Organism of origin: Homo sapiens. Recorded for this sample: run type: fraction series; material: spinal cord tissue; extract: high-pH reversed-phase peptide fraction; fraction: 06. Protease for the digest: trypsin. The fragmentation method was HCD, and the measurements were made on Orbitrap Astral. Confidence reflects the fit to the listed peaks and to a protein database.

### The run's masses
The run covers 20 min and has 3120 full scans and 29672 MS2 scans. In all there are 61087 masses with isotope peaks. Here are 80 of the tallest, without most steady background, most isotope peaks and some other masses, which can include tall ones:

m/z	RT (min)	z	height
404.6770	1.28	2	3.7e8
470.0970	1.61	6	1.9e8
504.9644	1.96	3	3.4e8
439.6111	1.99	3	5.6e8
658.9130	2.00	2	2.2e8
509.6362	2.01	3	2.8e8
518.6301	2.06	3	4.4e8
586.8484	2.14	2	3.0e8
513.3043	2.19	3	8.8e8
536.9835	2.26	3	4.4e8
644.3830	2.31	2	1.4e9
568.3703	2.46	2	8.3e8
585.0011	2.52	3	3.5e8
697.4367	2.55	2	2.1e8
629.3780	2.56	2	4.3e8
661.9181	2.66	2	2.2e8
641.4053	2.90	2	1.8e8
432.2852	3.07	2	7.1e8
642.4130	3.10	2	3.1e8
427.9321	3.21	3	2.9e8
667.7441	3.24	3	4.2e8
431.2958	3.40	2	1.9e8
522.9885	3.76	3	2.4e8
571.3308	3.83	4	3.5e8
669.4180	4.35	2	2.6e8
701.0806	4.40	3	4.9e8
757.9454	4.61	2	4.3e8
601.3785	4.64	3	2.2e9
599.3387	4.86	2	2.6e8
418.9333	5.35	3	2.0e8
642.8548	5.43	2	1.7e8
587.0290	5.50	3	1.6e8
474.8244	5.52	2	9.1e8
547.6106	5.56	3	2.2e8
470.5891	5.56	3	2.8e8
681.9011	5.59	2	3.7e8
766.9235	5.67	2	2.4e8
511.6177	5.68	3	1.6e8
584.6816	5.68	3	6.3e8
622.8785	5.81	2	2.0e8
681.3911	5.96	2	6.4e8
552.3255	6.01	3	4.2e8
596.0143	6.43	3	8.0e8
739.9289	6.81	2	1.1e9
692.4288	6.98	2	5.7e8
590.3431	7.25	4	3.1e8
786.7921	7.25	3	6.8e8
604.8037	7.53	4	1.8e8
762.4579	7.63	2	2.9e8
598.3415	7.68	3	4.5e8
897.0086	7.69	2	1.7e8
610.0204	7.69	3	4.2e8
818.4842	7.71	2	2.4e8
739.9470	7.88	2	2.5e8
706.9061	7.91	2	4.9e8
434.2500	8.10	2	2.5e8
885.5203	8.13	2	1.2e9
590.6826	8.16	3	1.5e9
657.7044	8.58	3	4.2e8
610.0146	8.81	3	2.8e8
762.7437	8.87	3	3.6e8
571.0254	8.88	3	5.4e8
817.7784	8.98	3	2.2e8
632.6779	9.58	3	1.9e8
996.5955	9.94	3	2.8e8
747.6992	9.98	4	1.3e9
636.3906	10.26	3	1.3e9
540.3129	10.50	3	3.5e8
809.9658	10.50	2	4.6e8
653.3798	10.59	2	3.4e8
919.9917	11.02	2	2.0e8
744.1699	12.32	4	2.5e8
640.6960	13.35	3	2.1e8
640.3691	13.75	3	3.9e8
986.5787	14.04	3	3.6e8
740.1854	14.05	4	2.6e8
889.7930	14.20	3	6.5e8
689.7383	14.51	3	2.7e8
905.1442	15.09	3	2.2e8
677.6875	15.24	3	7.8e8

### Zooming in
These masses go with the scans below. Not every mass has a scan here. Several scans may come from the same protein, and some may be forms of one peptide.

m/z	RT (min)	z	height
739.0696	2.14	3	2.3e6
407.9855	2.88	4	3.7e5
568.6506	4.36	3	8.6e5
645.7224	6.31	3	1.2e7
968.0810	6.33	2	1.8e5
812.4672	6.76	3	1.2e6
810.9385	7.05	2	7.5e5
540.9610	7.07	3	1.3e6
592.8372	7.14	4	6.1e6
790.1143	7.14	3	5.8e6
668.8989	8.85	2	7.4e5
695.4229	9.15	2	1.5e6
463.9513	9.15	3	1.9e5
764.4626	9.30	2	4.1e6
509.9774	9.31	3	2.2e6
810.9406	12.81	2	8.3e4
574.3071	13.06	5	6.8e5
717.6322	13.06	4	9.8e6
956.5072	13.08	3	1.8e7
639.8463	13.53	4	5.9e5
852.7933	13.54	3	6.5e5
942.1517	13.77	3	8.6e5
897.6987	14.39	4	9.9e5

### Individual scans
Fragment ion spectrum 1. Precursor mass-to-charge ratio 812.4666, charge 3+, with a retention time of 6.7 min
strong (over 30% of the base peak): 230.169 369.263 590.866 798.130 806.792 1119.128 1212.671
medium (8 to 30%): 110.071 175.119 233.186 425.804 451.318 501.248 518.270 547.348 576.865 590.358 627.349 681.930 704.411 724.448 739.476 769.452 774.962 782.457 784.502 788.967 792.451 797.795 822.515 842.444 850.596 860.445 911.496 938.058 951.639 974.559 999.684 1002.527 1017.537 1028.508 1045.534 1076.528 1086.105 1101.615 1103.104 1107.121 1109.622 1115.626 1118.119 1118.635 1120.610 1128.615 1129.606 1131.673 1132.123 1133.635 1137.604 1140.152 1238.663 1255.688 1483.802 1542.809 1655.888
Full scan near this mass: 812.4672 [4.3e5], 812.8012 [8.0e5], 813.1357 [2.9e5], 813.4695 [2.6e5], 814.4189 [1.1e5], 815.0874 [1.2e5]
Putative peptide: (tmtpro)-K(tmtpro)LENSPLGEALR(cit)SGQAR, probability 85%; else something unlisted, probability 15%
Ion assignments: {"175.12": "y1 +R", "518.27": "y5", "1045.53": "y10", "1255.69": "y12 +PL", "369.26": "b1^2 +(tmtpro)-K(tmtpro)", "850.60": "b2 +L", "425.80": "b2^2", "547.35": "b4^2 +EN", "590.87": "b5^2 +S", "724.45": "b8^2 +PLG", "788.97": "b9^2 +E", "501.25": "y5-NH3", "842.44": "y8-NH3", "1028.51": "y10-NH3", "1238.66": "y12-NH3", "951.64": "a3", "806.79": "precursor-NH3^3"}

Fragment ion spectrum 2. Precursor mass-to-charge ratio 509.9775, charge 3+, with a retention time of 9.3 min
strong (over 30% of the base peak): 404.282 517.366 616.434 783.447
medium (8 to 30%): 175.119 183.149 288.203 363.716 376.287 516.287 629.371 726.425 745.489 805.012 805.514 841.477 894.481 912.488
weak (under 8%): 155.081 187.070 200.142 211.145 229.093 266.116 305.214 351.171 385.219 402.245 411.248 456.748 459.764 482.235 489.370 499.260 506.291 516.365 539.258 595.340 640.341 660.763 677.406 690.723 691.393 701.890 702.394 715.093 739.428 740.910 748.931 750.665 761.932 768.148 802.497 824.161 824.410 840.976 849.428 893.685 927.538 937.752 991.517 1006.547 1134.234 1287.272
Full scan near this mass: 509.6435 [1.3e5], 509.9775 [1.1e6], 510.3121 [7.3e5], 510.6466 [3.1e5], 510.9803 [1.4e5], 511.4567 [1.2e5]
Putative peptide: (tmtpro)-VLVEGPLNNLR, probability 99%
Ion assignments: {"175.12": "y1 +R", "288.20": "y2 +L", "402.25": "y3 +N", "516.29": "y4 +N", "629.37": "y5 +L", "726.43": "y6 +P", "363.72": "y6^2", "783.45": "y7 +G", "912.49": "y8 +E", "456.75": "y8^2", "404.28": "b1 +(tmtpro)-V", "517.37": "b2 +L", "616.43": "b3 +V", "802.50": "b5 +EG", "385.22": "y3-NH3", "499.26": "y4-NH3", "894.48": "y8-H2O", "376.29": "a1", "489.37": "a2", "155.08": "int. GP", "183.15": "int. PL-CO", "187.07": "int. EG", "211.15": "int. PL", "229.09": "int. NN", "305.21": "whole tag"}

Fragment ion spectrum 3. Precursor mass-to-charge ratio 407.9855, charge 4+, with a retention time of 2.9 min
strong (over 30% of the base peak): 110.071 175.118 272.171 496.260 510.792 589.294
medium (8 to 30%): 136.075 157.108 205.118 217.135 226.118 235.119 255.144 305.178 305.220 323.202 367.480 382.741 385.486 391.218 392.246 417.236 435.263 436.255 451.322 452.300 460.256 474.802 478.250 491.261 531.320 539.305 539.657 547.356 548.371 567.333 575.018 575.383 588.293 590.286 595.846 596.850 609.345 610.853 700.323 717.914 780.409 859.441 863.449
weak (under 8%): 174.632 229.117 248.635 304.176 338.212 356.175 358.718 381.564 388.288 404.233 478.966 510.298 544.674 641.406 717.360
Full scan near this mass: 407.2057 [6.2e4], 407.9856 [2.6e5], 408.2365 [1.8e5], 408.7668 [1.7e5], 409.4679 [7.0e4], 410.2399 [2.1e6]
Putative peptide: (tmtpro)-SRPFLDLSHPR, probability 99%
Ion assignments: {"175.12": "y1 +R", "272.17": "y2 +P", "205.12": "y3^2 +H", "496.26": "y4 +S", "248.64": "y4^2", "609.35": "y5 +L", "305.18": "y5^2", "392.25": "b1 +(tmtpro)-S", "323.20": "b3^2 +RP", "510.79": "b6^2 +FLD", "567.33": "b7^2 +L", "610.85": "b8^2 +S", "157.11": "y1-H2O", "255.14": "y2-NH3", "391.22": "y3-H2O", "478.25": "y4-H2O", "531.32": "b2-NH3", "229.12": "int. LD", "235.12": "int. HP", "110.07": "imm H"}

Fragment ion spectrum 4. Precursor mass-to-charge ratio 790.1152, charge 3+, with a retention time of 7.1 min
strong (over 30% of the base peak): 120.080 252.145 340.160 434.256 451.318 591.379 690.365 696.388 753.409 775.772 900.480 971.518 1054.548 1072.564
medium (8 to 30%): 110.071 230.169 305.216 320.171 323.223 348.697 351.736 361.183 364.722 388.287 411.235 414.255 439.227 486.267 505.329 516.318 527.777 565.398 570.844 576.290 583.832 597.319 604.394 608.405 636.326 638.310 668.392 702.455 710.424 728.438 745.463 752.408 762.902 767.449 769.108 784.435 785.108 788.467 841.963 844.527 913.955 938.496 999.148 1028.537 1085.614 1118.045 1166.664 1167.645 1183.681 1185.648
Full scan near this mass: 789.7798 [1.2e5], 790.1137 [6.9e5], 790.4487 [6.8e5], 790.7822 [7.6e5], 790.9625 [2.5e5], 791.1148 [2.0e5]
Putative peptide: (tmtpro)-EYVGFATLPNQVHR(cit)K(tmtpro), probability 90%
Ion assignments: {"451.32": "y1 +K(tmtpro)", "608.41": "y2 +R(cit)", "745.46": "y3 +H", "844.53": "y4 +V", "1183.68": "y7 +PNQ", "434.26": "b1 +(tmtpro)-E", "597.32": "b2 +Y", "696.39": "b3 +V", "753.41": "b4 +G", "900.48": "b5 +F", "971.52": "b6 +A", "1072.56": "b7 +T", "1185.65": "b8 +L", "591.38": "y2-NH3", "728.44": "y3-NH3", "364.72": "y3-NH3^2", "414.26": "y4-NH3^2", "1166.66": "y7-NH3", "583.83": "y7-NH3^2", "1054.55": "b7-H2O", "1167.65": "b8-H2O", "668.39": "a3", "784.44": "precursor-NH3^3", "340.16": "int. PNQ", "439.23": "int. PNQV", "576.29": "int. PNQVH", "110.07": "imm H", "120.08": "imm F", "305.22": "whole tag"}

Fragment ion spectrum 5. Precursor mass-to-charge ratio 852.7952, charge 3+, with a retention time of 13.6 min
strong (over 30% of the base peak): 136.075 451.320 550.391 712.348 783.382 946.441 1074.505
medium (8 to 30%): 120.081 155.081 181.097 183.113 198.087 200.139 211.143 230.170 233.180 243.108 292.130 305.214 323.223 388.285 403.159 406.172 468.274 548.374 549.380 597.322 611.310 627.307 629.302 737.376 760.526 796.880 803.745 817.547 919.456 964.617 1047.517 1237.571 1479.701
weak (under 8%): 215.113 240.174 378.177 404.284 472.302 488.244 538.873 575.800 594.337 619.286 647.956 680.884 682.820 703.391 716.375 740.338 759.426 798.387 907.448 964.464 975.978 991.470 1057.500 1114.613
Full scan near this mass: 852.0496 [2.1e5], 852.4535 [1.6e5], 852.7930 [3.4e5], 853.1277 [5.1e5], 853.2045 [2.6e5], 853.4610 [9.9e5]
Putative peptide: (tmtpro)-YEDAYQYQNIFGPLVK(tmtpro), probability 99%
Ion assignments: {"451.32": "y1 +K(tmtpro)", "550.39": "y2 +V", "760.53": "y4 +PL", "817.55": "y5 +G", "964.62": "y6 +F", "468.27": "b1 +(tmtpro)-Y", "597.32": "b2 +E", "712.35": "b3 +D", "783.38": "b4 +A", "946.44": "b5 +Y", "1074.51": "b6 +Q", "1237.57": "b7 +Y", "155.08": "int. GP", "211.14": "int. PL", "215.11": "int. QN-CO", "243.11": "int. QN", "292.13": "int. YQ", "406.17": "int. YQN", "120.08": "imm F", "136.08": "imm Y", "305.21": "whole tag"}

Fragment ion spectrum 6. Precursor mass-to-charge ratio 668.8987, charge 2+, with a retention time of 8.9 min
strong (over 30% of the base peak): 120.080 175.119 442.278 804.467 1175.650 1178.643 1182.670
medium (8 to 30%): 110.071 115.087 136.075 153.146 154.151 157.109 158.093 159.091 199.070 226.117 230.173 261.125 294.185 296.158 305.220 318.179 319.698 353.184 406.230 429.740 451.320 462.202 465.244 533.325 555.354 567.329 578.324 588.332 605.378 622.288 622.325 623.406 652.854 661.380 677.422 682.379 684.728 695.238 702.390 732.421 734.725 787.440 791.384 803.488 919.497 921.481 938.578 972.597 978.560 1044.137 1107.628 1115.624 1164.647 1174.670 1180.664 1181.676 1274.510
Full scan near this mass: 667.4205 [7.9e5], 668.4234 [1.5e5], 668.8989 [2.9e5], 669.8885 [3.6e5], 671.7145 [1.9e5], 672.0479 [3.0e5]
Putative peptide: (tmtpro)-IDQAFVLAR, probability 99%
Ion assignments: {"175.12": "y1 +R", "605.38": "y5", "804.47": "y7 +QA", "919.50": "y8 +D", "533.33": "b2 +(tmtpro)-ID", "661.38": "b3 +Q", "732.42": "b4 +A", "978.56": "b6 +FV", "157.11": "y1-H2O", "158.09": "y1-NH3", "787.44": "y7-NH3", "318.18": "int. AFV", "120.08": "imm F"}

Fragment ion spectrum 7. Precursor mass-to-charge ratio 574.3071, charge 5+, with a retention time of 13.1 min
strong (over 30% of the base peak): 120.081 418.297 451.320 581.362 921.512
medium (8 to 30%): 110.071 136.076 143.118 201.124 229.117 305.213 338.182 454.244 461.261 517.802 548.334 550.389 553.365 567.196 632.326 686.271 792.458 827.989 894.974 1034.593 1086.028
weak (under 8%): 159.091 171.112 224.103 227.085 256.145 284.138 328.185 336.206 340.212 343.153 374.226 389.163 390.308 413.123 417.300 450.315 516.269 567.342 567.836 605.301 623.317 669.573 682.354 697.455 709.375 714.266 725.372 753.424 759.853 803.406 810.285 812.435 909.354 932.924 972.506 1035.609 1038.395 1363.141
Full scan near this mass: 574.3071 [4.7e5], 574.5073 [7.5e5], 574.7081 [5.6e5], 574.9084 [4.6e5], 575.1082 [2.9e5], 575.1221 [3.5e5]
Putative peptide: (tmtpro)-LYPWGIVEVENPGHC(cam)DFVK(tmtpro), probability 99%
Ion assignments: {"451.32": "y1 +K(tmtpro)", "550.39": "y2 +V", "697.46": "y3 +F", "972.51": "y5 +C(cam)D", "632.33": "y8^2 +PGH", "803.41": "y11^2 +VEN", "418.30": "b1 +(tmtpro)-L", "581.36": "b2 +Y", "921.51": "b5 +PWG", "1034.59": "b6 +I", "1086.03": "b16^2", "623.32": "y8-H2O^2", "390.31": "a1", "553.37": "a2", "143.12": "int. GI-CO", "171.11": "int. GI", "201.12": "int. VE-CO", "229.12": "int. VE", "256.15": "int. PW-CO", "284.14": "int. PW", "328.19": "int. VEV", "413.12": "int. HC(cam)D", "454.24": "int. PWGI", "567.20": "int. PGHC(cam)D", "682.35": "int. PWGIVE", "714.27": "int. PGHC(cam)DF", "110.07": "imm H", "120.08": "imm F", "136.08": "imm Y", "159.09": "imm W", "305.21": "whole tag"}

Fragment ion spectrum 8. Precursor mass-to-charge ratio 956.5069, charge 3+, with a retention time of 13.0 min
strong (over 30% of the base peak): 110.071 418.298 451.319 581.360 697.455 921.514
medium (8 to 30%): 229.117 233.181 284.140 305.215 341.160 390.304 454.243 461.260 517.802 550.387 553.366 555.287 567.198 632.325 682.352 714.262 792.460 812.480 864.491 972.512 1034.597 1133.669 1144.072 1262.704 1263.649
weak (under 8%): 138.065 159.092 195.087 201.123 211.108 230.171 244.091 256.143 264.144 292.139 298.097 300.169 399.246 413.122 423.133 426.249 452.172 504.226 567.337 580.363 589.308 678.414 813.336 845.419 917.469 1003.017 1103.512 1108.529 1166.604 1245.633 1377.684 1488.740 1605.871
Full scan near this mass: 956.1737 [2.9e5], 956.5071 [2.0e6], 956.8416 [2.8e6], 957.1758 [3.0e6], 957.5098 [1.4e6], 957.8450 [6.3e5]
Same neutral mass as scan 7, at another charge and at about the same time. The peaks in common include that scan's b2, b5, b6, y1, y2, y3, y5 and y8^2.
Putative peptide: (tmtpro)-LYPWGIVEVENPGHC(cam)DFVK(tmtpro), probability 99%
Ion assignments: {"451.32": "y1 +K(tmtpro)", "550.39": "y2 +V", "697.46": "y3 +F", "812.48": "y4 +D", "972.51": "y5 +C(cam)", "555.29": "y6^2 +H", "1166.60": "y7 +G", "1263.65": "y8 +P", "632.33": "y8^2", "1377.68": "y9 +N", "1144.07": "y17^2", "418.30": "b1 +(tmtpro)-L", "581.36": "b2 +Y", "678.41": "b3 +P", "864.49": "b4 +W", "921.51": "b5 +G", "1034.60": "b6 +I", "1133.67": "b7 +V", "1262.70": "b8 +E", "1245.63": "y8-H2O", "390.30": "a1", "553.37": "a2", "195.09": "int. GH", "201.12": "int. VE-CO", "211.11": "int. VE-H2O", "229.12": "int. VE", "244.09": "int. EN", "256.14": "int. PW-CO", "284.14": "int. PW", "292.14": "int. PGH", "298.10": "int. HC(cam)", "341.16": "int. PWG", "413.12": "int. HC(cam)D", "423.13": "int. C(cam)DF", "452.17": "int. PGHC(cam)", "454.24": "int. PWGI", "504.23": "int. YPWG", "567.20": "int. PGHC(cam)D", "682.35": "int. PWGIVE", "714.26": "int. PGHC(cam)DF", "110.07": "imm H", "159.09": "imm W", "305.22": "whole tag"}

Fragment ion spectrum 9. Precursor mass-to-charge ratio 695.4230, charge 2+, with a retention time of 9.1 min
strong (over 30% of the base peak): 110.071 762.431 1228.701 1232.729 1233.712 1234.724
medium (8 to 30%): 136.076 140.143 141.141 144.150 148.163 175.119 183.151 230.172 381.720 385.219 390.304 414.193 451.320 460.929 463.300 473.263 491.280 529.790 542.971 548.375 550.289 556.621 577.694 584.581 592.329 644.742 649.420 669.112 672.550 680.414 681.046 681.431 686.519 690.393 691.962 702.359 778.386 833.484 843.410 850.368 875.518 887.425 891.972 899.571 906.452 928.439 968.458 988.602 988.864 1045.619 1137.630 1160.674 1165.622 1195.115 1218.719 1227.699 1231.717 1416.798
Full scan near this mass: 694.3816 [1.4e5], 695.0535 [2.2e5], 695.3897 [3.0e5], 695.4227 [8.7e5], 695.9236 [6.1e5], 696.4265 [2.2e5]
Putative peptide: (tmtpro)-GETLGIIGLGR, probability 99%
Ion assignments: {"175.12": "y1 +R", "899.57": "y9", "491.28": "b2 +(tmtpro)-GE", "592.33": "b3 +T", "762.43": "b5 +LG", "875.52": "b6 +I", "988.60": "b7 +I", "1045.62": "b8 +G", "385.22": "y4-NH3", "473.26": "b2-H2O"}

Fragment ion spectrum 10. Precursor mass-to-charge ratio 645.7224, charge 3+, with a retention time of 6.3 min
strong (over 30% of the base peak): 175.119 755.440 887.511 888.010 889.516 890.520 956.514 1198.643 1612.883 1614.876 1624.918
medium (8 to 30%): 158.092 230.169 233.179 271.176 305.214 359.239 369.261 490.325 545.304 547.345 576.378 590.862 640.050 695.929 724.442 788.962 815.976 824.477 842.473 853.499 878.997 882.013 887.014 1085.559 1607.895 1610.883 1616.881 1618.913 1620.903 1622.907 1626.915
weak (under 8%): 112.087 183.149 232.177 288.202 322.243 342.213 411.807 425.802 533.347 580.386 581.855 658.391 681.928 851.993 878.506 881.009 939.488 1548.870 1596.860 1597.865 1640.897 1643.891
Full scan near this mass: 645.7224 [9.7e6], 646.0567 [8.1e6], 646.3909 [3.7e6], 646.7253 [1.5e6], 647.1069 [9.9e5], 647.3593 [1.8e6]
Compared with scan 1, this peptide measures about 500.23 Da lighter. Recurring here: that scan's b1^2, b2^2, b4^2, b5^2, b8^2, b9^2 and y1. Moved by the same mass: scan 1's y10 to 545.30 (y5 here), y12 to 755.44 (y7 here).
Putative peptide: (tmtpro)-K(tmtpro)LENSPLGEALR, probability 99%
Ion assignments: {"175.12": "y1 +R", "288.20": "y2 +L", "359.24": "y3 +A", "545.30": "y5 +GE", "658.39": "y6 +L", "755.44": "y7 +P", "842.47": "y8 +S", "956.51": "y9 +N", "1085.56": "y10 +E", "1198.64": "y11 +L", "369.26": "b1^2 +(tmtpro)-K(tmtpro)", "425.80": "b2^2 +L", "490.33": "b3^2 +E", "547.35": "b4^2 +N", "590.86": "b5^2 +S", "695.93": "b7^2 +PL", "724.44": "b8^2 +G", "788.96": "b9^2 +E", "824.48": "b10^2 +A", "158.09": "y1-NH3", "271.18": "y2-NH3", "342.21": "y3-NH3", "939.49": "y9-NH3", "581.86": "b5-H2O^2", "640.05": "precursor-NH3^3", "112.09": "imm R-NH3", "305.21": "whole tag"}

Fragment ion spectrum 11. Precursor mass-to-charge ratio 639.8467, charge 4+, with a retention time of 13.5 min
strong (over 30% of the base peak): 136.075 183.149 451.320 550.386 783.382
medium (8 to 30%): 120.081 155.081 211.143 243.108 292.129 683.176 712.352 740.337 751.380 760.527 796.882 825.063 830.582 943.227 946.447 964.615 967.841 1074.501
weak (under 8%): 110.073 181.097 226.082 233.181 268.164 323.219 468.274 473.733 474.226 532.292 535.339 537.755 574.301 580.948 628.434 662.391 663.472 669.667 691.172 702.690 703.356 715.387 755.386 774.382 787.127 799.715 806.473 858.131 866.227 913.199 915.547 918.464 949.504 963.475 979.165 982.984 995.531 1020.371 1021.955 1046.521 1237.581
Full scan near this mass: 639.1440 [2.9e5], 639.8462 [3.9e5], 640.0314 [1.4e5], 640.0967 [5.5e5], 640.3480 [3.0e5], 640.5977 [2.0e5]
The same neutral mass as scan 5, in a different charge state and at about the same time. Recurring here: that scan's b4, b5, b6, b7, y1, y2, y4 and y6.
Putative peptide: (tmtpro)-YEDAYQYQNIFGPLVK(tmtpro), probability 99%
Ion assignments: {"451.32": "y1 +K(tmtpro)", "550.39": "y2 +V", "663.47": "y3 +L", "760.53": "y4 +P", "964.62": "y6 +FG", "468.27": "b1 +(tmtpro)-Y", "712.35": "b3 +ED", "783.38": "b4 +A", "946.45": "b5 +Y", "1074.50": "b6 +Q", "1237.58": "b7 +Y", "755.39": "a4", "155.08": "int. GP", "183.15": "int. PL-CO", "211.14": "int. PL", "243.11": "int. QN", "268.16": "int. GPL", "292.13": "int. YQ", "120.08": "imm F", "136.08": "imm Y"}

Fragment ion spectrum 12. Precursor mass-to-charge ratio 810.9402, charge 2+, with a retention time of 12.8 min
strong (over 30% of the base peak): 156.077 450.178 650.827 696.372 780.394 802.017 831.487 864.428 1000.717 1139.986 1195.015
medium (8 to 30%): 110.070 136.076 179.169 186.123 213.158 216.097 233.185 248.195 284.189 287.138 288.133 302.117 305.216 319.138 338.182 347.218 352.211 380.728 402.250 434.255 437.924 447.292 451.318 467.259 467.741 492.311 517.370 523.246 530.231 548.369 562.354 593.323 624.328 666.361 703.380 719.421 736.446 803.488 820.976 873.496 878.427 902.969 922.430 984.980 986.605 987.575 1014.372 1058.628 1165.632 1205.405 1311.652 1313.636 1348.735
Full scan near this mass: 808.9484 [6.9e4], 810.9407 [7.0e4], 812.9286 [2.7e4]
Putative peptide: (tmtpro)-VLNEAVGALMYH, probability 99%
Ion assignments: {"156.08": "y1 +H", "319.14": "y2 +Y", "450.18": "y3 +M", "517.37": "b2 +(tmtpro)-VL", "831.49": "b5 +NEA", "987.58": "b7 +VG", "1058.63": "b8 +A", "803.49": "a5", "110.07": "imm H", "136.08": "imm Y", "305.22": "whole tag"}

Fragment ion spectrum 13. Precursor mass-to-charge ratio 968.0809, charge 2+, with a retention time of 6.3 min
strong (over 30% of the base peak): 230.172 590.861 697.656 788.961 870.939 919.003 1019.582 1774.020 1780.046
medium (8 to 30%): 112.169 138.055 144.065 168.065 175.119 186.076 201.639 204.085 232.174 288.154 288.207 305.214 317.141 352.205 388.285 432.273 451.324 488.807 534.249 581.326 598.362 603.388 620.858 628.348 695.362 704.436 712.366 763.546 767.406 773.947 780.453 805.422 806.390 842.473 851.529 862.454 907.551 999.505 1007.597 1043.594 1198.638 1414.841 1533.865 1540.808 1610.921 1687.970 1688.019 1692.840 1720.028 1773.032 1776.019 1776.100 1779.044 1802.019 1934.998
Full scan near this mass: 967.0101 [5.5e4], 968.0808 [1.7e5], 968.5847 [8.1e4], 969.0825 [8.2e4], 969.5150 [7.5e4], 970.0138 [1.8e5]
The same neutral mass as scan 10, in a different charge state and at about the same time. Recurring here: scan 10's b9^2, y1, y2, y8 and y11.
Putative peptide: (tmtpro)-K(tmtpro)LENSPLGEALR, probability 90%
Ion assignments: {"175.12": "y1 +R", "288.21": "y2 +L", "842.47": "y8", "1198.64": "y11 +LEN", "788.96": "b9^2", "780.45": "b9-NH3^2", "305.21": "whole tag"}

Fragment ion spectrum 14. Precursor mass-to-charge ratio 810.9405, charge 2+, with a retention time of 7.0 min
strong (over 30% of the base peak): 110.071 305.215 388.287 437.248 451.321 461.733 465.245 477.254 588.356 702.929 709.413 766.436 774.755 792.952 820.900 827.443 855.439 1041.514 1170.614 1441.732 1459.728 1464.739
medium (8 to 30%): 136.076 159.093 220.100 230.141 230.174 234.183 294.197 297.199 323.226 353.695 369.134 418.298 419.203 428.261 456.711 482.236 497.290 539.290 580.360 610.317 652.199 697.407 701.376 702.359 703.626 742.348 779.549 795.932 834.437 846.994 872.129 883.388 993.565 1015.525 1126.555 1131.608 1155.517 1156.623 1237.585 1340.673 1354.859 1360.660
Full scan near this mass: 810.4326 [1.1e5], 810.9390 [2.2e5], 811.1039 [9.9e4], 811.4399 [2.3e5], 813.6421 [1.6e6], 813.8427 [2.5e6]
Putative peptide: (tmtpro)-C(cam)YGGLWEK(tmtpro), probability 99%
Ion assignments: {"451.32": "y1 +K(tmtpro)", "580.36": "y2 +E", "766.44": "y3 +W", "993.57": "y6 +GGL", "497.29": "y6^2", "1156.62": "y7 +Y", "465.25": "b1 +(tmtpro)-C(cam)", "742.35": "b4 +YGG", "855.44": "b5 +L", "1041.51": "b6 +W", "437.25": "a1", "827.44": "a5", "136.08": "imm Y", "159.09": "imm W", "305.22": "whole tag"}

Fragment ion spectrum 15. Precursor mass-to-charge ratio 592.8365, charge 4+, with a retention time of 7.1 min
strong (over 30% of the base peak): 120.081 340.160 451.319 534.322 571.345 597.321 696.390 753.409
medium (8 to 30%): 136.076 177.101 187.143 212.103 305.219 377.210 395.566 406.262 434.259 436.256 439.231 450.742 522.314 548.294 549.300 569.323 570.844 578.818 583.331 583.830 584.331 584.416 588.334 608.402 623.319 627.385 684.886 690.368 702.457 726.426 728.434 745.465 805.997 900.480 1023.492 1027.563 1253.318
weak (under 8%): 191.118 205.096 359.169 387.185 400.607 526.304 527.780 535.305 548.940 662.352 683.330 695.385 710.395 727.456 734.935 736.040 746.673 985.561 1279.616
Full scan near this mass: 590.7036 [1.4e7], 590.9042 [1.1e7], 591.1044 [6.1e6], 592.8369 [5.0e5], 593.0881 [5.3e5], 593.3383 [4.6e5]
The same neutral mass as scan 4, at another charge and at about the same time. The peaks in common include that scan's b1, b2, b3, b4, b5, y1, y2 and y3.
Putative peptide: (tmtpro)-EYVGFATLPNQVHR(cit)K(tmtpro), probability 90%
Ion assignments: {"451.32": "y1 +K(tmtpro)", "608.40": "y2 +R(cit)", "745.47": "y3 +H", "734.94": "y10^2", "434.26": "b1 +(tmtpro)-E", "597.32": "b2 +Y", "696.39": "b3 +V", "753.41": "b4 +G", "900.48": "b5 +F", "727.46": "y3-H2O", "728.43": "y3-NH3", "535.31": "y6-NH3^2", "583.83": "y7-NH3^2", "726.43": "y10-NH3^2", "406.26": "a1", "569.32": "a2", "588.33": "precursor-H2O^4", "177.10": "int. GF-CO", "205.10": "int. GF", "212.10": "int. PN", "340.16": "int. PNQ", "439.23": "int. PNQV", "120.08": "imm F", "136.08": "imm Y"}

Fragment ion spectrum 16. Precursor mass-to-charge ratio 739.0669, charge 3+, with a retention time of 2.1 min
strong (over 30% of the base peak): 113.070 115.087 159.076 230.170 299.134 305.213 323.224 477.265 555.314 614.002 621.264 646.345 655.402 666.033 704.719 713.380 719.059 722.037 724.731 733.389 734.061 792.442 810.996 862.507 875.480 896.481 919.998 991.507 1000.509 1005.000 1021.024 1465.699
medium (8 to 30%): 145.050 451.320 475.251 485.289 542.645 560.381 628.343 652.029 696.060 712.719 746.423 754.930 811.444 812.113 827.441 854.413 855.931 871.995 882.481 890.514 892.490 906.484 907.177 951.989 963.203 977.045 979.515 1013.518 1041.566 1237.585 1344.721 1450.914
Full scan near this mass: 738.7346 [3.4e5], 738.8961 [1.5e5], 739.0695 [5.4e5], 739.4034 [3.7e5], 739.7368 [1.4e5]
Putative peptide: none found

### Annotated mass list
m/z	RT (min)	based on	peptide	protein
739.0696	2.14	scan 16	unknown	-
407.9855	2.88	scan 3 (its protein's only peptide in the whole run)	(tmtpro)-SRPFLDLSHPR	ABCD3 (rests on one peptide)
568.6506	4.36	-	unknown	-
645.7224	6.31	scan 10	(tmtpro)-K(tmtpro)LENSPLGEALR	OCIAD1
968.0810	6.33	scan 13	(tmtpro)-K(tmtpro)LENSPLGEALR	OCIAD1
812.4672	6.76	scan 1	(tmtpro)-K(tmtpro)LENSPLGEALR(cit)SGQAR	OCIAD1
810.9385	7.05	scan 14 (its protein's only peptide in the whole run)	(tmtpro)-C(cam)YGGLWEK(tmtpro)	INPP5K (rests on one peptide)
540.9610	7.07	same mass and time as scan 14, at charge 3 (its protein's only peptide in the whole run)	(tmtpro)-C(cam)YGGLWEK(tmtpro)	INPP5K (rests on one peptide)
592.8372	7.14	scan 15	(tmtpro)-EYVGFATLPNQVHR(cit)K(tmtpro)	SEPTIN4
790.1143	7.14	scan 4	(tmtpro)-EYVGFATLPNQVHR(cit)K(tmtpro)	SEPTIN4
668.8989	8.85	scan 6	(tmtpro)-IDQAFVLAR	CSAD
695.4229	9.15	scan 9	(tmtpro)-GETLGIIGLGR	CTBP1
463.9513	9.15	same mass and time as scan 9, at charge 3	(tmtpro)-GETLGIIGLGR	CTBP1
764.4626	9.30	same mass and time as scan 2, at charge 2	(tmtpro)-VLVEGPLNNLR	UPF1
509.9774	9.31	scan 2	(tmtpro)-VLVEGPLNNLR	UPF1
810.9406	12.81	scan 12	(tmtpro)-VLNEAVGALMYH	CTBP1
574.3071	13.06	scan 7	(tmtpro)-LYPWGIVEVENPGHC(cam)DFVK(tmtpro)	SEPTIN4
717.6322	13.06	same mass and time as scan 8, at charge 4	(tmtpro)-LYPWGIVEVENPGHC(cam)DFVK(tmtpro)	SEPTIN4
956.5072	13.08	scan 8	(tmtpro)-LYPWGIVEVENPGHC(cam)DFVK(tmtpro)	SEPTIN4
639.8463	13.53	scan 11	(tmtpro)-YEDAYQYQNIFGPLVK(tmtpro)	UPF1
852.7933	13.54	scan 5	(tmtpro)-YEDAYQYQNIFGPLVK(tmtpro)	UPF1
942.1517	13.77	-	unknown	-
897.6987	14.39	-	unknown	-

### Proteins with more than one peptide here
- Scans 1, 10 and 13: 2 peptides of OCIA domain-containing protein 1 (OCIAD1, Q9NX40). These scans cover residues 104-120 of its 245 residues.
- Scans 2, 5 and 11: 2 peptides of Regulator of nonsense transcripts 1 (UPF1, Q92900). These scans cover residues 296-311 and 908-918 of its 1129 residues.
- Scans 4, 7, 8 and 15: 2 peptides of Septin-4 (SEPTIN4, O43236). These scans cover residues 123-137 and 364-382 of its 478 residues.
- Scans 9 and 12: 2 peptides of C-terminal-binding protein 1 (CTBP1, Q13363). These scans cover residues 66-77 and 174-184 of its 440 residues.